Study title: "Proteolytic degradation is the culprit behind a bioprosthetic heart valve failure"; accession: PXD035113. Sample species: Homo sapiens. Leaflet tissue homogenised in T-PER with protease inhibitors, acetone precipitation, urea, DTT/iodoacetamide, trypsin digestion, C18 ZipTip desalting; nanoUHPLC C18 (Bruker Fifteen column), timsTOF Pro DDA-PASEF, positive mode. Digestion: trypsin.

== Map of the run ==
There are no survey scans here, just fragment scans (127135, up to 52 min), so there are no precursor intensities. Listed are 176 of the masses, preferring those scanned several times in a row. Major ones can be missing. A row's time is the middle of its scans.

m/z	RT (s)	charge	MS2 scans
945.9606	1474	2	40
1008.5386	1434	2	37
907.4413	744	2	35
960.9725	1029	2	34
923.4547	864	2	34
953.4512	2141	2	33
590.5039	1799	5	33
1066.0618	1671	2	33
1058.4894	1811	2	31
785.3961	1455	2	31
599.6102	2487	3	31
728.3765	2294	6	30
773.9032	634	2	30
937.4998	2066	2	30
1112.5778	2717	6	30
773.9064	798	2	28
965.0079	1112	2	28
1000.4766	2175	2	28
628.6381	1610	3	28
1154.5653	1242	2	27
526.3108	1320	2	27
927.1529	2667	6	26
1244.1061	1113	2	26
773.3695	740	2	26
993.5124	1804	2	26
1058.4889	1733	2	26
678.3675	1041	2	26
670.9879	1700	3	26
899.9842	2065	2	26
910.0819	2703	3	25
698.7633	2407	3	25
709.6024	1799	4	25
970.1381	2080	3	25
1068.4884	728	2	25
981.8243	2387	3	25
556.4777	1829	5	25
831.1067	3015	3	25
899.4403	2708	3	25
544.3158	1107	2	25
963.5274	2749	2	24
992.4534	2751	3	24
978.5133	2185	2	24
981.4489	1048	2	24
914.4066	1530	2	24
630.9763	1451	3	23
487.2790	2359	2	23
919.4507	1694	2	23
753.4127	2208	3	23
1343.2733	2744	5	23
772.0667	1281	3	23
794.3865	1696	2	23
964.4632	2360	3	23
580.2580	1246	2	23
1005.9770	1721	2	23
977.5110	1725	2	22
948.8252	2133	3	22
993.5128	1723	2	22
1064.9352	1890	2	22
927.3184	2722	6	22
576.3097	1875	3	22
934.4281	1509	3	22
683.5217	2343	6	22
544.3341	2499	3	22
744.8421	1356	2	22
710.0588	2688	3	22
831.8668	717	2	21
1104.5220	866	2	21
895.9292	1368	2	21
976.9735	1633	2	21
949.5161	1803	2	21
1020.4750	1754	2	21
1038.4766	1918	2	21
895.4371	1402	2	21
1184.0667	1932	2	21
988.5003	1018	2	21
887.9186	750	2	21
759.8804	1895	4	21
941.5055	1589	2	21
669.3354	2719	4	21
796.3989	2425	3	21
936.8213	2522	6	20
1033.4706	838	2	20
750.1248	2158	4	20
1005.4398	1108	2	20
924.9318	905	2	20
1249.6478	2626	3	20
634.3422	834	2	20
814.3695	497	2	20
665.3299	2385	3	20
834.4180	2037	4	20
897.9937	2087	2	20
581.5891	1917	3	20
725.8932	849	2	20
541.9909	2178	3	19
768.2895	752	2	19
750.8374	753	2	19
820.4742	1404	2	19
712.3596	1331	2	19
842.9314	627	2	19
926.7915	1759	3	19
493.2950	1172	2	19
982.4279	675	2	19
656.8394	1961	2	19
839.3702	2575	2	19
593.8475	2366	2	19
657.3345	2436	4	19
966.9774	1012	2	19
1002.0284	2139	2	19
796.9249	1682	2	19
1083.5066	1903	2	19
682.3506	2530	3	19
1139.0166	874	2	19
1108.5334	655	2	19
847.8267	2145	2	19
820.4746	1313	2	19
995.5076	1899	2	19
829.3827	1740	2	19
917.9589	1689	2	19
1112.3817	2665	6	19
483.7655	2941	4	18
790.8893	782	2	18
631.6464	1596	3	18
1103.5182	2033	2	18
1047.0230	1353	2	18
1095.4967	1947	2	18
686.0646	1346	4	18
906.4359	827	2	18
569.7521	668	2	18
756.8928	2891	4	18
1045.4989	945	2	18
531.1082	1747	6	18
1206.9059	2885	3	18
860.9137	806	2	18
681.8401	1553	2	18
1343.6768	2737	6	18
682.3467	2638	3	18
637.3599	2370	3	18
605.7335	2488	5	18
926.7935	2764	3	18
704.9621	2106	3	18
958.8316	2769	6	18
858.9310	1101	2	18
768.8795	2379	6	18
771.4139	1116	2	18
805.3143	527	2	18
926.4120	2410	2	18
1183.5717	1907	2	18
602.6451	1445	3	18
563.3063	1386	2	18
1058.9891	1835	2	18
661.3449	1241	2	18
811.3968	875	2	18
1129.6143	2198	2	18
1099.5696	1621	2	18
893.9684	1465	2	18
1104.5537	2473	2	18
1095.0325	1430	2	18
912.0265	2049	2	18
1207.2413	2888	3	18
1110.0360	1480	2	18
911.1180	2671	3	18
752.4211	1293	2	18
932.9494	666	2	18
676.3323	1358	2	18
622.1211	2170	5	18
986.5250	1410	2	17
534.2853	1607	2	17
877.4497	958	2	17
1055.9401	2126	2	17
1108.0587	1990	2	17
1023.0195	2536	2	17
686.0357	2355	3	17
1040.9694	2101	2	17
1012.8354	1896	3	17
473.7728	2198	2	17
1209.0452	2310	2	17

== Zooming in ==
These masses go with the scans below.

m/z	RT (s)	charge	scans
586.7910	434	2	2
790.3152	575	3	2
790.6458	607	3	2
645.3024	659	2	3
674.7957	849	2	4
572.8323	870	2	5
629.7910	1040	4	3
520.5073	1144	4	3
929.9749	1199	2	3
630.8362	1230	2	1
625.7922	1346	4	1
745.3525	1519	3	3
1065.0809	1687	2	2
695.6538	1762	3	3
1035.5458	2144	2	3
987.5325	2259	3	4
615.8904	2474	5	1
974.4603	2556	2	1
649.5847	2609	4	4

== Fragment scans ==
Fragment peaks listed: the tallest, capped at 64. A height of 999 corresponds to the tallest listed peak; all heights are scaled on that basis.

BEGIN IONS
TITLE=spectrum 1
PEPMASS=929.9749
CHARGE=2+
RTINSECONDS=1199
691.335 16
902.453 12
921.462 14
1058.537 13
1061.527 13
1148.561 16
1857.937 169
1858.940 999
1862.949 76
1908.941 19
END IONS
Best match: KSELEEQLTPVAEETR 60%
Fragment matches: prec at 1858.940, prec-NH3^2 at 921.462, b9 at 1058.537, y8 at 902.453

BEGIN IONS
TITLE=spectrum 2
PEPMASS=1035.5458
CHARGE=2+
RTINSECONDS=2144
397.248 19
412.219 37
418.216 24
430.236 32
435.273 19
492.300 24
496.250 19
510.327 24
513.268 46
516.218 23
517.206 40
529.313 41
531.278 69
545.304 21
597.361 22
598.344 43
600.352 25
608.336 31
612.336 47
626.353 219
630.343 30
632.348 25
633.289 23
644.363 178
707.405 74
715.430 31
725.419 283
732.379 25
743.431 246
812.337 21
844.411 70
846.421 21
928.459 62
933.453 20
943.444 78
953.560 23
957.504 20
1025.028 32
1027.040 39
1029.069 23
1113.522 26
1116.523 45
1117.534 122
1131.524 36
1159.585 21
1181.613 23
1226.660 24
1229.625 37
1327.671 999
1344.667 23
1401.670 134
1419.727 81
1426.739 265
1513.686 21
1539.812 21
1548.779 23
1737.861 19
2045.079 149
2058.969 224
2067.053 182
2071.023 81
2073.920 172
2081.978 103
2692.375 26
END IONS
Best match: TLSQTIVPIC(cam)LPDSGLAER 99%
Fragment matches: y12 at 1327.671, b7-H2O at 725.419, y13 at 1426.739, b7 at 743.431, b6-H2O at 626.353, b6 at 644.363, y10 at 1117.534, y8 at 844.411, b5 at 531.278, b5-H2O at 513.268, prec-NH3^2 at 1027.040, b4-H2O at 412.219, b4 at 430.236, b9 at 953.560, y14 at 1539.812, y5 at 545.304, y9 at 957.504

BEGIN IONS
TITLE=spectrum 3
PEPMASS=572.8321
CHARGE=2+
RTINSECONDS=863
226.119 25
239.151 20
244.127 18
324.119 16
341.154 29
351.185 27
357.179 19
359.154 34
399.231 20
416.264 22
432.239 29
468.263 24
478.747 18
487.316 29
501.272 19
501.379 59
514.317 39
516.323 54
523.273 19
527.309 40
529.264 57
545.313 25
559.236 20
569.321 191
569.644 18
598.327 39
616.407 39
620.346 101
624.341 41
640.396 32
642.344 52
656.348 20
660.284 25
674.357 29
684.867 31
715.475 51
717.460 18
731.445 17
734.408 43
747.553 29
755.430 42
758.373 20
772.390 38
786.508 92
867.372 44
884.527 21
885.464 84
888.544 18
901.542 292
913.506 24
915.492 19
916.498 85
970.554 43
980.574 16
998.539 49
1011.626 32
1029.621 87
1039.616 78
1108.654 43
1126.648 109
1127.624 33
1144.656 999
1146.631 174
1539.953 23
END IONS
Best match: DKDAVDKLLK 99%
Fragment matches: prec at 1144.656, y8 at 901.542, y7 at 786.508, y9 at 1029.621, b8 at 885.464, y4 at 501.379, b5 at 529.264, y6 at 715.475, b9 at 998.539, a9 at 970.554, y5 at 616.407, b7 at 772.390, b3 at 359.154, y9-H2O at 1011.626, b2-H2O at 226.119, b2 at 244.127

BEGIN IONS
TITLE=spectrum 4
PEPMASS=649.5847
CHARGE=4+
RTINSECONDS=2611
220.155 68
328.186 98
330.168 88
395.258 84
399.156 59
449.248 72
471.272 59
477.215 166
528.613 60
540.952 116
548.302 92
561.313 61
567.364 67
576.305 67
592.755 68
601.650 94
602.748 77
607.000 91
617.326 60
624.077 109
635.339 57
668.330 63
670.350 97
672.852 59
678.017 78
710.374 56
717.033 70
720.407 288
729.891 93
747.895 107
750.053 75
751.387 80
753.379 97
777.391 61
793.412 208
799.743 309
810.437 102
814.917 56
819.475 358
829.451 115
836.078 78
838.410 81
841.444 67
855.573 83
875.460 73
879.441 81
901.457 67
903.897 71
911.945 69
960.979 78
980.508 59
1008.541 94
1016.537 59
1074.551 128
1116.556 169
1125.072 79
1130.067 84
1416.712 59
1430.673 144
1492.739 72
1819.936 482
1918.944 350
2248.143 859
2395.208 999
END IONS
Best match: SLFTDLVAEKDLFHC(cam)VSFTLPR 90%
Fragment matches: y20 at 2395.208, y19 at 2248.143, y15 at 1819.936, y7 at 819.475, y6 at 720.407, y9 at 1116.556, b8-H2O at 829.451, y13^2 at 810.437, internal-DLV at 328.186, internal-TDL at 330.168, y17^3 at 678.017, y19^3 at 750.053, b4 at 449.248, y15-H2O^2 at 901.457, y17^2 at 1016.537

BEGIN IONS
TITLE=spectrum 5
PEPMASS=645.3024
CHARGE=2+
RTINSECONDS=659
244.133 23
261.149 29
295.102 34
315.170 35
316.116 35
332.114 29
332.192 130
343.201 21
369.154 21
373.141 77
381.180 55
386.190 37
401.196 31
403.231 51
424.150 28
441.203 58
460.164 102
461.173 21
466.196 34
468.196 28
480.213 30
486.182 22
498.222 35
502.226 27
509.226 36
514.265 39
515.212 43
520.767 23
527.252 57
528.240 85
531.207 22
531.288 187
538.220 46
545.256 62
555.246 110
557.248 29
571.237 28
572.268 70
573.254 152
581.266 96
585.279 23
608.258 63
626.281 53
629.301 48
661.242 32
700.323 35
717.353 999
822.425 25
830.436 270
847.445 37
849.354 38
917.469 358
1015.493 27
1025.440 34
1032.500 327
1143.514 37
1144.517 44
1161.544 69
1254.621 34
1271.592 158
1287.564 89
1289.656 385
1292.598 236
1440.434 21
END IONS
Best match: GAEDSLADQAANK 99%
Fragment matches: y7 at 717.353, y9 at 917.469, y10 at 1032.500, y8 at 830.436, y5 at 531.288, b6 at 573.254, y3 at 332.192, b6-H2O at 555.246, b5 at 460.164, y11^2 at 581.266, b4 at 373.141, y11-H2O^2 at 572.268, y11 at 1161.544, a6 at 545.256, b7-H2O at 626.281, y4 at 403.231, y6-NH3 at 629.301, y11-NH3 at 1144.517, y5-NH3 at 514.265, b12 at 1143.514, y7-NH3 at 700.323, internal-AED at 316.116, y3-NH3 at 315.170, y2-NH3 at 244.133

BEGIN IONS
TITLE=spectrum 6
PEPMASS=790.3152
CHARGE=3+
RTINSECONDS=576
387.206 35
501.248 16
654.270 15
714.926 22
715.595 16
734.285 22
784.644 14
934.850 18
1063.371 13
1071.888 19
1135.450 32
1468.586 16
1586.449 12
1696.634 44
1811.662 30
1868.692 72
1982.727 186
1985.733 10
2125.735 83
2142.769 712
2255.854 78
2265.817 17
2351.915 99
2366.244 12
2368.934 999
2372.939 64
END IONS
Best match: LLC(cam)NGDNDC(cam)GDQSDEANC(cam)RR 90%
Fragment matches: prec at 2368.934, y18 at 2142.769, y17 at 1982.727, y18-NH3 at 2125.735, y19 at 2255.854, y16 at 1868.692, y14 at 1696.634, b3 at 387.206, y15 at 1811.662, y18^3 at 714.926, y12^2 at 734.285, y18^2 at 1071.888, y16^2 at 934.850, b4 at 501.248, y11^2 at 654.270, prec-NH3^3 at 784.644, y18-NH3^2 at 1063.371

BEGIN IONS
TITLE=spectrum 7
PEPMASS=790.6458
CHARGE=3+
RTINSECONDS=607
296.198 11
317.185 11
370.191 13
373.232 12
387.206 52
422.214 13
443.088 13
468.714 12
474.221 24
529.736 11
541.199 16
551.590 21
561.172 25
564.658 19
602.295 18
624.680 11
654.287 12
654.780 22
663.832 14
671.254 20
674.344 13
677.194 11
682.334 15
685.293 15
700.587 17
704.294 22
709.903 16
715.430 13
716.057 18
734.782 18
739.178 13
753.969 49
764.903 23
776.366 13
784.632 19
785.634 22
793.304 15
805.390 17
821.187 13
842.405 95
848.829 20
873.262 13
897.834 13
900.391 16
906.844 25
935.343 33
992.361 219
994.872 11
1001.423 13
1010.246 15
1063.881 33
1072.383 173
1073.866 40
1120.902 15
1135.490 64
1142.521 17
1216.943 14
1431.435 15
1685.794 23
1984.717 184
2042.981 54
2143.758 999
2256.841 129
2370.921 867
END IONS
Best match: LLC(cam)NGDNDC(cam)GDQSDEAN(deam)C(cam)RR 15%; alternatively LLC(cam)N(deam)GDNDC(cam)GDQSDEANC(cam)RR 15%; alternatively LLC(cam)NGDN(deam)DC(cam)GDQSDEANC(cam)RR 10%; alternatively LLC(cam)NGDNDC(cam)GDQ(deam)SDEANC(cam)RR 10%
Positional isomers that this scan does not fully resolve.
Fragment matches (top candidate): y18 at 2143.758, y17^2 at 992.361, y18^2 at 1072.383, y19 at 2256.841, b3 at 387.206, y16^2 at 935.343, y18-NH3^2 at 1063.881, y15^2 at 906.844, y3-NH3 at 474.221, prec-H2O^3 at 784.632, y12^2 at 734.782, y15-H2O^2 at 897.834

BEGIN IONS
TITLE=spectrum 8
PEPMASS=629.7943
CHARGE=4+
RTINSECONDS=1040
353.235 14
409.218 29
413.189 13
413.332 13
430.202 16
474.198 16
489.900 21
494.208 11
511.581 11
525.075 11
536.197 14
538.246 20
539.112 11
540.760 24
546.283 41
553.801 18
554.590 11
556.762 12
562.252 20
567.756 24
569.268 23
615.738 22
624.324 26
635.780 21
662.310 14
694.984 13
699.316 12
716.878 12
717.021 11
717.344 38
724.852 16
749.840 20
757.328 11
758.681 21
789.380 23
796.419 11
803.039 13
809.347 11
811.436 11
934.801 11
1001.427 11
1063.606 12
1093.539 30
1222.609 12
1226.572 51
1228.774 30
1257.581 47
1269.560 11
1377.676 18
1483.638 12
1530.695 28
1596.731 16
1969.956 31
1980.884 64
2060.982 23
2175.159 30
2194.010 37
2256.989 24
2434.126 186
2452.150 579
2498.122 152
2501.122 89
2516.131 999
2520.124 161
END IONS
Best match: LENDRQQTHM(ox)LDVMQDHFSR 50%
Fragment matches: prec at 2516.131, y4 at 546.283, y3 at 409.218, y9^2 at 567.756, y18-NH3 at 2256.989, y18^3 at 758.681, b13 at 1596.731, y12-H2O^2 at 757.328, b10 at 1269.560

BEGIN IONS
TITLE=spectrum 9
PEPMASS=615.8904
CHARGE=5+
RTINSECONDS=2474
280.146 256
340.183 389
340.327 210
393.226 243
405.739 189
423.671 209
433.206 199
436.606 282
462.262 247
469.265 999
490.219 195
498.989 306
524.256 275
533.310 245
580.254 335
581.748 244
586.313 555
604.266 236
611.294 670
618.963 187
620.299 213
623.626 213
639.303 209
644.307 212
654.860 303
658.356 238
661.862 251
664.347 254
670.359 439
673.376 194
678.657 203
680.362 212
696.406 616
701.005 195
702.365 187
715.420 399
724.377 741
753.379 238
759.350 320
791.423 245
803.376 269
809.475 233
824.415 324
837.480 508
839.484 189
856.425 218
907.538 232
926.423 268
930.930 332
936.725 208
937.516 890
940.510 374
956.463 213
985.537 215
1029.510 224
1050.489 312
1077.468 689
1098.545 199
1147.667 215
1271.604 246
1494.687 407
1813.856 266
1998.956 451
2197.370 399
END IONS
Best match: unassigned

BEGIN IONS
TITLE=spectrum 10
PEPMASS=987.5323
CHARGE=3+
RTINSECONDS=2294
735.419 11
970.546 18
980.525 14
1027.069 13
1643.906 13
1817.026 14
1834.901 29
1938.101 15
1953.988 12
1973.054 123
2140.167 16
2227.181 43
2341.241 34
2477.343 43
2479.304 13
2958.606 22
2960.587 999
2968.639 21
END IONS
Best match: LQELHLSSN(deam)GLESLSPEFLRPVPQLR 60%
Fragment matches: y20 at 2227.181, y22 at 2477.343, y19 at 2140.167, y17 at 1938.101, y18^2 at 1027.069

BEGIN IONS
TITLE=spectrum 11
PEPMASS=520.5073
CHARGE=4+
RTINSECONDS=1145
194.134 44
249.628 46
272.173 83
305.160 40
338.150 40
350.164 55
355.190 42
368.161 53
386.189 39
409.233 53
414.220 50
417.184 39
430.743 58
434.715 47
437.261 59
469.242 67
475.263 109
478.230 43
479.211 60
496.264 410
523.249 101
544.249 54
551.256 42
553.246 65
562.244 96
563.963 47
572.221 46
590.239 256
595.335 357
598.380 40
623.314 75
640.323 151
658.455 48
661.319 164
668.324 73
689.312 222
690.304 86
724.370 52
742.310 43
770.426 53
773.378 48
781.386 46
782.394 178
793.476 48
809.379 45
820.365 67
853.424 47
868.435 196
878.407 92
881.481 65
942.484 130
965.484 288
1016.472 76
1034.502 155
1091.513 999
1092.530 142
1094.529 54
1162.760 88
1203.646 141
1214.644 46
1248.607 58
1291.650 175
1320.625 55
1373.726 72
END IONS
Best match: KYHEMVGVIFSDTFSYR 40%
Fragment matches: b5 at 689.312, b11 at 1291.650

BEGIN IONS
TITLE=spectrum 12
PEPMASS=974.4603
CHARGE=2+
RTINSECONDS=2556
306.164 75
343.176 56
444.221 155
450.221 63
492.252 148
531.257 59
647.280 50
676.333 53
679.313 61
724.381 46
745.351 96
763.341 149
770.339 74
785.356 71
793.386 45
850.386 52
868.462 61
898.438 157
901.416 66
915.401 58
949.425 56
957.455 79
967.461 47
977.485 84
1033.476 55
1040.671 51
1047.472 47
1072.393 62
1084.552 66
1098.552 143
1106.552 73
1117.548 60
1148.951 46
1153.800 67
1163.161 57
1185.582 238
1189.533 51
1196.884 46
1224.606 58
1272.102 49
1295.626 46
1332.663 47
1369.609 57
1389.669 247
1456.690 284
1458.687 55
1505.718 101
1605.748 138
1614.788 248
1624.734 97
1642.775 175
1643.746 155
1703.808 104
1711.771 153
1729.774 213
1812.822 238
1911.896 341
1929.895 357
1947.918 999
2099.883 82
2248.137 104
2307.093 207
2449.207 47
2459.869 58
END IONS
Best match: GWVTDGFSSLKDYWSTV 99%
Fragment matches: prec at 1947.918, b13 at 1456.690, y12 at 1389.669, b16-H2O at 1812.822, y10 at 1185.582, b15 at 1729.774, b14 at 1642.775, y7 at 898.438, b4 at 444.221, b15-H2O at 1711.771, b7 at 763.341, y4 at 492.252, y9 at 1098.552, y14 at 1605.748, b14-H2O at 1624.734, y3 at 306.164, y6 at 770.339, b3 at 343.176, b8 at 850.386, y11 at 1332.663

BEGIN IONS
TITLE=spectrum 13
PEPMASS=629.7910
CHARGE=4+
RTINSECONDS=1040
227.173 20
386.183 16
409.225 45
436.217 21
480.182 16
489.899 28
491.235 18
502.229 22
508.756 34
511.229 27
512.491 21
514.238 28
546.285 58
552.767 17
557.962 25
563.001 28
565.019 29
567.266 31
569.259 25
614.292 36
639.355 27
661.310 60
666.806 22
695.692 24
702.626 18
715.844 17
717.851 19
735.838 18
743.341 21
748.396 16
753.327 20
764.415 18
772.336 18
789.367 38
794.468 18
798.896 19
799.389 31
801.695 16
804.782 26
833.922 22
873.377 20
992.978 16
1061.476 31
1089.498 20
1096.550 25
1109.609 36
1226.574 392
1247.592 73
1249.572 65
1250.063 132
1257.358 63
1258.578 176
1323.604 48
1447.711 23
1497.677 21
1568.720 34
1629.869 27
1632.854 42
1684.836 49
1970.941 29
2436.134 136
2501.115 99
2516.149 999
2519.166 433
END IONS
Best match: LENDRQQTHM(ox)LDVMQDHFSR 85%
Fragment matches: prec at 2516.149, prec^2 at 1258.578, y10 at 1247.592, y5 at 661.310, y4 at 546.285, y3 at 409.225, y6 at 789.367, y12^3 at 511.229, y18^4 at 569.259, b12 at 1497.677, b13^2 at 798.896, y6-NH3 at 772.336, b9-H2O^2 at 552.767, y6-H2O^2 at 386.183, y19^3 at 801.695

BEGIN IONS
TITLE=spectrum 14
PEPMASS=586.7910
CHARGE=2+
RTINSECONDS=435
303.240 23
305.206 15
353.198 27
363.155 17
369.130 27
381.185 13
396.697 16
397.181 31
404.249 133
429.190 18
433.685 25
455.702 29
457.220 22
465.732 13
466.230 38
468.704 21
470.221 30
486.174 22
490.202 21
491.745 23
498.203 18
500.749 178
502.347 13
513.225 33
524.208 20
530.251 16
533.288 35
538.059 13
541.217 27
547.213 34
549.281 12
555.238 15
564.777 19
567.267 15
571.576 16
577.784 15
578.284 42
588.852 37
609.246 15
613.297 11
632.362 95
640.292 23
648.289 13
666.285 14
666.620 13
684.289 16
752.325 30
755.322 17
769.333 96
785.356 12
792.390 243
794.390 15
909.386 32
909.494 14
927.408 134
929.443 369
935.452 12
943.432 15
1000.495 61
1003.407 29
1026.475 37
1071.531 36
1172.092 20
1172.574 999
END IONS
Best match: TAAHC(cam)VETGVK 99%
Fragment matches: prec at 1172.574, y8 at 929.443, y7 at 792.390, y9^2 at 500.749, b9 at 927.408, y4 at 404.249, b7 at 769.333, y6 at 632.362, y9 at 1000.495, prec-NH3^2 at 578.284, b10 at 1026.475, y10 at 1071.531, y5 at 533.288, a5 at 513.225, b9-H2O at 909.386, b5 at 541.217, y9-H2O^2 at 491.745, b6 at 640.292, y7^2 at 396.697, prec-H2O^2 at 577.784, b4 at 381.185

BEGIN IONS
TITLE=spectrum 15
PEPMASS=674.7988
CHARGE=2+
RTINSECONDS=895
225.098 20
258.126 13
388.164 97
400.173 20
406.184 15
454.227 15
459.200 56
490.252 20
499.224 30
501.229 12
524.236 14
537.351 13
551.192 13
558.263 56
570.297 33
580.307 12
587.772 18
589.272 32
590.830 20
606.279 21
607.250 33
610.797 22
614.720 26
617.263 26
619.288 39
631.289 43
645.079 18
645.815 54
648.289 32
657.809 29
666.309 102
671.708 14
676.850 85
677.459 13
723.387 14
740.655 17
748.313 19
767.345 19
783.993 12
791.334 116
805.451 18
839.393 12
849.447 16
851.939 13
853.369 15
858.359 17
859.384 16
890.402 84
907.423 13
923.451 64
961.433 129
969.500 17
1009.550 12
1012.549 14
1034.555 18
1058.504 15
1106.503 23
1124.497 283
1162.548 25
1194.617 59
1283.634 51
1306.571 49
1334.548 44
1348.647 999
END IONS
Best match: SHYAVGDEWER 99%
Fragment matches: y9 at 1124.497, y8 at 961.433, y6 at 791.334, b3 at 388.164, y7 at 890.402, b5 at 558.263, b4 at 459.200, y10^2 at 631.289, y4 at 619.288, y9-H2O at 1106.503, b2 at 225.098

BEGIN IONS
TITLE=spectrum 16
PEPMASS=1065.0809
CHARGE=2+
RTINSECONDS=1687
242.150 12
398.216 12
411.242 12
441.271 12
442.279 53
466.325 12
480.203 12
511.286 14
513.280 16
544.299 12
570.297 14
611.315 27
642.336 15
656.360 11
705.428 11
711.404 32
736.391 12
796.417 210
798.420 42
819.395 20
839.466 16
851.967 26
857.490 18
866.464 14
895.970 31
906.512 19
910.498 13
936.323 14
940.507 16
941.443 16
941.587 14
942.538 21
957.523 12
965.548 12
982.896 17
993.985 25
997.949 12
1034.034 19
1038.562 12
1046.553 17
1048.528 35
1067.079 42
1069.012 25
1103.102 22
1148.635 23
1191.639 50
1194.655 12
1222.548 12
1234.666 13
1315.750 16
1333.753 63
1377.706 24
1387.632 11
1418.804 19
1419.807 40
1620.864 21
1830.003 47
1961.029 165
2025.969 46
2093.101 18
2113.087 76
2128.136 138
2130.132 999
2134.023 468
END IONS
Best match: TVVQPSVGAAAGPVVPPC(cam)PGRI 90%
Fragment matches: y7 at 796.417, b15 at 1333.753, y4 at 442.279, b7 at 711.404, y11 at 1148.635, b15-H2O at 1315.750, b9 at 839.466, b10 at 910.498, b12 at 1038.562

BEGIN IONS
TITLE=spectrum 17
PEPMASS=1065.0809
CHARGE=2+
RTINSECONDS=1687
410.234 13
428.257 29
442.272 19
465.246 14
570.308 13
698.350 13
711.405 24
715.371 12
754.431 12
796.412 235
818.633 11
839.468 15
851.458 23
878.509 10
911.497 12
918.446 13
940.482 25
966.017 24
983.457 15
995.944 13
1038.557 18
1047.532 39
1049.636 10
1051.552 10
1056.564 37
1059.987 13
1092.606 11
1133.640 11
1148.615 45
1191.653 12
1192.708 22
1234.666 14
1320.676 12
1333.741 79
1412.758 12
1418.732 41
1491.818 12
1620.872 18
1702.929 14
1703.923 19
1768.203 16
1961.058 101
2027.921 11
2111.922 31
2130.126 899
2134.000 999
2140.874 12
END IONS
The same precursor as scan 16 and at about the same time. The peaks in common include that scan's b7, b9, b12, b15, y4, y7 and y11.
Best match: TVVQPSVGAAAGPVVPPC(cam)PGRI 90%
Fragment matches: y7 at 796.412, b15 at 1333.741, y11 at 1148.615, y15 at 1418.732, prec-NH3^2 at 1056.564, b4 at 428.257, b7 at 711.405, y18^2 at 851.458, y4 at 442.272, b12 at 1038.557, b9 at 839.468, b14 at 1234.666, b4-H2O at 410.234

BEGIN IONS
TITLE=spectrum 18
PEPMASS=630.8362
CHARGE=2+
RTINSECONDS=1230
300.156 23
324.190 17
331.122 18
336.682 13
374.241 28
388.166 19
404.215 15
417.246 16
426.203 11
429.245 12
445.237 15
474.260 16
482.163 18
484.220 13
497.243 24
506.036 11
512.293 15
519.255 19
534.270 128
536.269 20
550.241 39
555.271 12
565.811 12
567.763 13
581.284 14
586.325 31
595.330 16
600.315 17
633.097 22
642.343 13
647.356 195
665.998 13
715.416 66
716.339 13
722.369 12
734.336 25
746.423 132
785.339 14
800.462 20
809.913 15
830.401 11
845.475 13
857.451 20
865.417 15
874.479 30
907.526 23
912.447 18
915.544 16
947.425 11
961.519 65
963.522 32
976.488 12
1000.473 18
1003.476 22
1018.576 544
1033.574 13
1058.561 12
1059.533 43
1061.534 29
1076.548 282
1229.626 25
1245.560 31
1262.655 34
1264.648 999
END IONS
Best match: AIDSQVLC(cam)GAVK 99%
Fragment matches: y10 at 1076.548, y6 at 647.356, y7 at 746.423, y5 at 534.270, y9 at 961.519, y10-NH3 at 1059.533, y8 at 874.479, y4 at 374.241, b5-H2O at 497.243, b3 at 300.156, y8-NH3 at 857.451, internal-C(cam)GAV at 388.166

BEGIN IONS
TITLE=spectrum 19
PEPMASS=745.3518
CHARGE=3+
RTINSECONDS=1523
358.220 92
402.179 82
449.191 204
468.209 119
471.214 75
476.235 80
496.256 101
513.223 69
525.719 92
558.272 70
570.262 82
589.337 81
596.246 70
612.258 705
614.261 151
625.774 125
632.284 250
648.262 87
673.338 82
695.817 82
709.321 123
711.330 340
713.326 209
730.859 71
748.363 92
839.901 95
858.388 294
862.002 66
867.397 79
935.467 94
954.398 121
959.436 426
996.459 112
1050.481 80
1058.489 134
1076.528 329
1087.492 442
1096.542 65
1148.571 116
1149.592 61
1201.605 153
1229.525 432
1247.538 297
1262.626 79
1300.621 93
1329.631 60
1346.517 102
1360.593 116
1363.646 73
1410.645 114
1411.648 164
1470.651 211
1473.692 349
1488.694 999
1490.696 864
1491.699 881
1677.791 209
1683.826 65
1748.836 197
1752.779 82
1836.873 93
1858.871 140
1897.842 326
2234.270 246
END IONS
Best match: ELN(deam)QAGQETLVTGWGYHSSR 30%
Fragment matches: y5-NH3 at 632.284, y15 at 1677.791, b16 at 1748.836, y17-H2O at 1858.871, b9-H2O at 954.398, b4-H2O at 468.209, y18^2 at 996.459, y12-H2O^2 at 673.338, y9 at 1050.481, y11 at 1262.626

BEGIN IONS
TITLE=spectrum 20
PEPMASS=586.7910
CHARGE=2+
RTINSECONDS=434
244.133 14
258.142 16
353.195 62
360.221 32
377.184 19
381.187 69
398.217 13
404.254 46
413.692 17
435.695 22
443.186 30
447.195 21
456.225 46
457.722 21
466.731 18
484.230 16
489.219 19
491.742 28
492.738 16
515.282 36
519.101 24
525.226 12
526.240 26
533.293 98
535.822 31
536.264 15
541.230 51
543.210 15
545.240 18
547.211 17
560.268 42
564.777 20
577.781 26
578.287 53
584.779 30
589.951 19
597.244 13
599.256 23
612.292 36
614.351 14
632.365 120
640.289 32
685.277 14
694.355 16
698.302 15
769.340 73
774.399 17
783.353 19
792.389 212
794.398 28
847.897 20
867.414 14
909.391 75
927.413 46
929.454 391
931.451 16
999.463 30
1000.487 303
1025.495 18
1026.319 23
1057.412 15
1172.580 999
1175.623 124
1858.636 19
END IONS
The same precursor as scan 14 and at about the same time. Shared peaks include scan 14's b7, b9, y4, y5, y6, y7, y8 and y9.
Best match: TAAHC(cam)VETGVK 99%
Fragment matches: prec at 1172.580, y8 at 929.454, y9 at 1000.487, y7 at 792.389, y6 at 632.365, y5 at 533.293, b9-H2O at 909.391, b7 at 769.340, b4 at 381.187, a4 at 353.195, prec-NH3^2 at 578.287, y8-H2O^2 at 456.225, b9 at 927.413, y4 at 404.254, y5-H2O at 515.282, a6 at 612.292, b6 at 640.289, y9-H2O^2 at 491.742, prec-H2O^2 at 577.781, b8^2 at 435.695, y5-H2O^2 at 258.142, y10^2 at 536.264, y6-H2O at 614.351, b3 at 244.133

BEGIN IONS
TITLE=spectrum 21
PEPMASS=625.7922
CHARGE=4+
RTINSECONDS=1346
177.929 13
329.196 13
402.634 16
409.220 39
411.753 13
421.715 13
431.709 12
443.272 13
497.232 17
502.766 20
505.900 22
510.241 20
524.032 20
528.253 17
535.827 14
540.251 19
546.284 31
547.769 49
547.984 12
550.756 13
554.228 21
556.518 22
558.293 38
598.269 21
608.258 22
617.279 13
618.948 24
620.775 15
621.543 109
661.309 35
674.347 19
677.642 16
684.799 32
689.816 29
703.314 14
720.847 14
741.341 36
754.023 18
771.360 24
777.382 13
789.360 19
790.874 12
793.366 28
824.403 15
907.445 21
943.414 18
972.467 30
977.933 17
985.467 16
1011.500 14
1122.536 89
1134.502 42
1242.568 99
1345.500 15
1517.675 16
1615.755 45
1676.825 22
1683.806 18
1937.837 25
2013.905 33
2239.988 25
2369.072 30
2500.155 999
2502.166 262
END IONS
Against scan 13, the neutral mass is about 16.00 Da lighter. Shared peaks include scan 13's y3, y4, y5 and y6. Shifted by that mass, divided by the ion's charge: scan 13's y12^3 to 505.900.
Best match: LENDRQQTHMLDVMQDHFSR 90%
Fragment matches: prec at 2500.155, prec-NH3^4 at 621.543, b9 at 1122.536, y9 at 1134.502, y3 at 409.220, b12^2 at 741.341, y5 at 661.309, y4 at 546.284, y19-H2O at 2369.072, y11^2 at 689.816, b16-NH3 at 1937.837, y18-H2O at 2239.988, y6-H2O at 771.360, y12^3 at 505.900, y8^2 at 510.241, y6 at 789.360, b16^2 at 977.933, internal-DRQQ at 528.253, b8 at 985.467, b13^2 at 790.874

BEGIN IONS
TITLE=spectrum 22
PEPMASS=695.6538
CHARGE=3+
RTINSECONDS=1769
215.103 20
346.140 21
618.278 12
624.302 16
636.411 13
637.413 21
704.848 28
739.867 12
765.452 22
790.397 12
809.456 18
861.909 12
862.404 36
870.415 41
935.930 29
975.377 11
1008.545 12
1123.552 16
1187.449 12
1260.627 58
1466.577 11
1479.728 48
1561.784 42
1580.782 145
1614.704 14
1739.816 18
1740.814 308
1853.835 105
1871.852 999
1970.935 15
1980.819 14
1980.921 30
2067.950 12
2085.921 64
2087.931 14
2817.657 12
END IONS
Best match: DVMC(cam)TAFHDNEETFLKK 99%
Fragment matches: y15-NH3 at 1853.835, y10 at 1260.627, y13-H2O at 1561.784, y14^2 at 870.415, y15^2 at 935.930, y6 at 765.452, b3 at 346.140, b2 at 215.103, y14 at 1739.816, y9 at 1123.552, y5 at 636.411, y13^2 at 790.397, y8 at 1008.545, y14-NH3^2 at 861.909, y12^2 at 739.867

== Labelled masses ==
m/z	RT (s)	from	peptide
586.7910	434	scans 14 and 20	TAAHC(cam)VETGVK
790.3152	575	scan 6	LLC(cam)NGDNDC(cam)GDQSDEANC(cam)RR
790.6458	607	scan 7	LLC(cam)NGDNDC(cam)GDQSDEAN(deam)C(cam)RR (only a guess)
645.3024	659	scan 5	GAEDSLADQAANK
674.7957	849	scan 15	SHYAVGDEWER
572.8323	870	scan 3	DKDAVDKLLK
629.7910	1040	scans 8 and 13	LENDRQQTHM(ox)LDVMQDHFSR
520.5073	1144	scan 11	KYHEMVGVIFSDTFSYR (only a guess)
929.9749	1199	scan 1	KSELEEQLTPVAEETR (uncertain)
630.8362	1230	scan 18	AIDSQVLC(cam)GAVK
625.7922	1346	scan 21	LENDRQQTHMLDVMQDHFSR
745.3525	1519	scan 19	ELN(deam)QAGQETLVTGWGYHSSR (only a guess)
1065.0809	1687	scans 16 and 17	TVVQPSVGAAAGPVVPPC(cam)PGRI
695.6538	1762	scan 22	DVMC(cam)TAFHDNEETFLKK
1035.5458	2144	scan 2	TLSQTIVPIC(cam)LPDSGLAER
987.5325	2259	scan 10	LQELHLSSN(deam)GLESLSPEFLRPVPQLR (uncertain)
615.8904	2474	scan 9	unknown
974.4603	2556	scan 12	GWVTDGFSSLKDYWSTV
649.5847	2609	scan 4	SLFTDLVAEKDLFHC(cam)VSFTLPR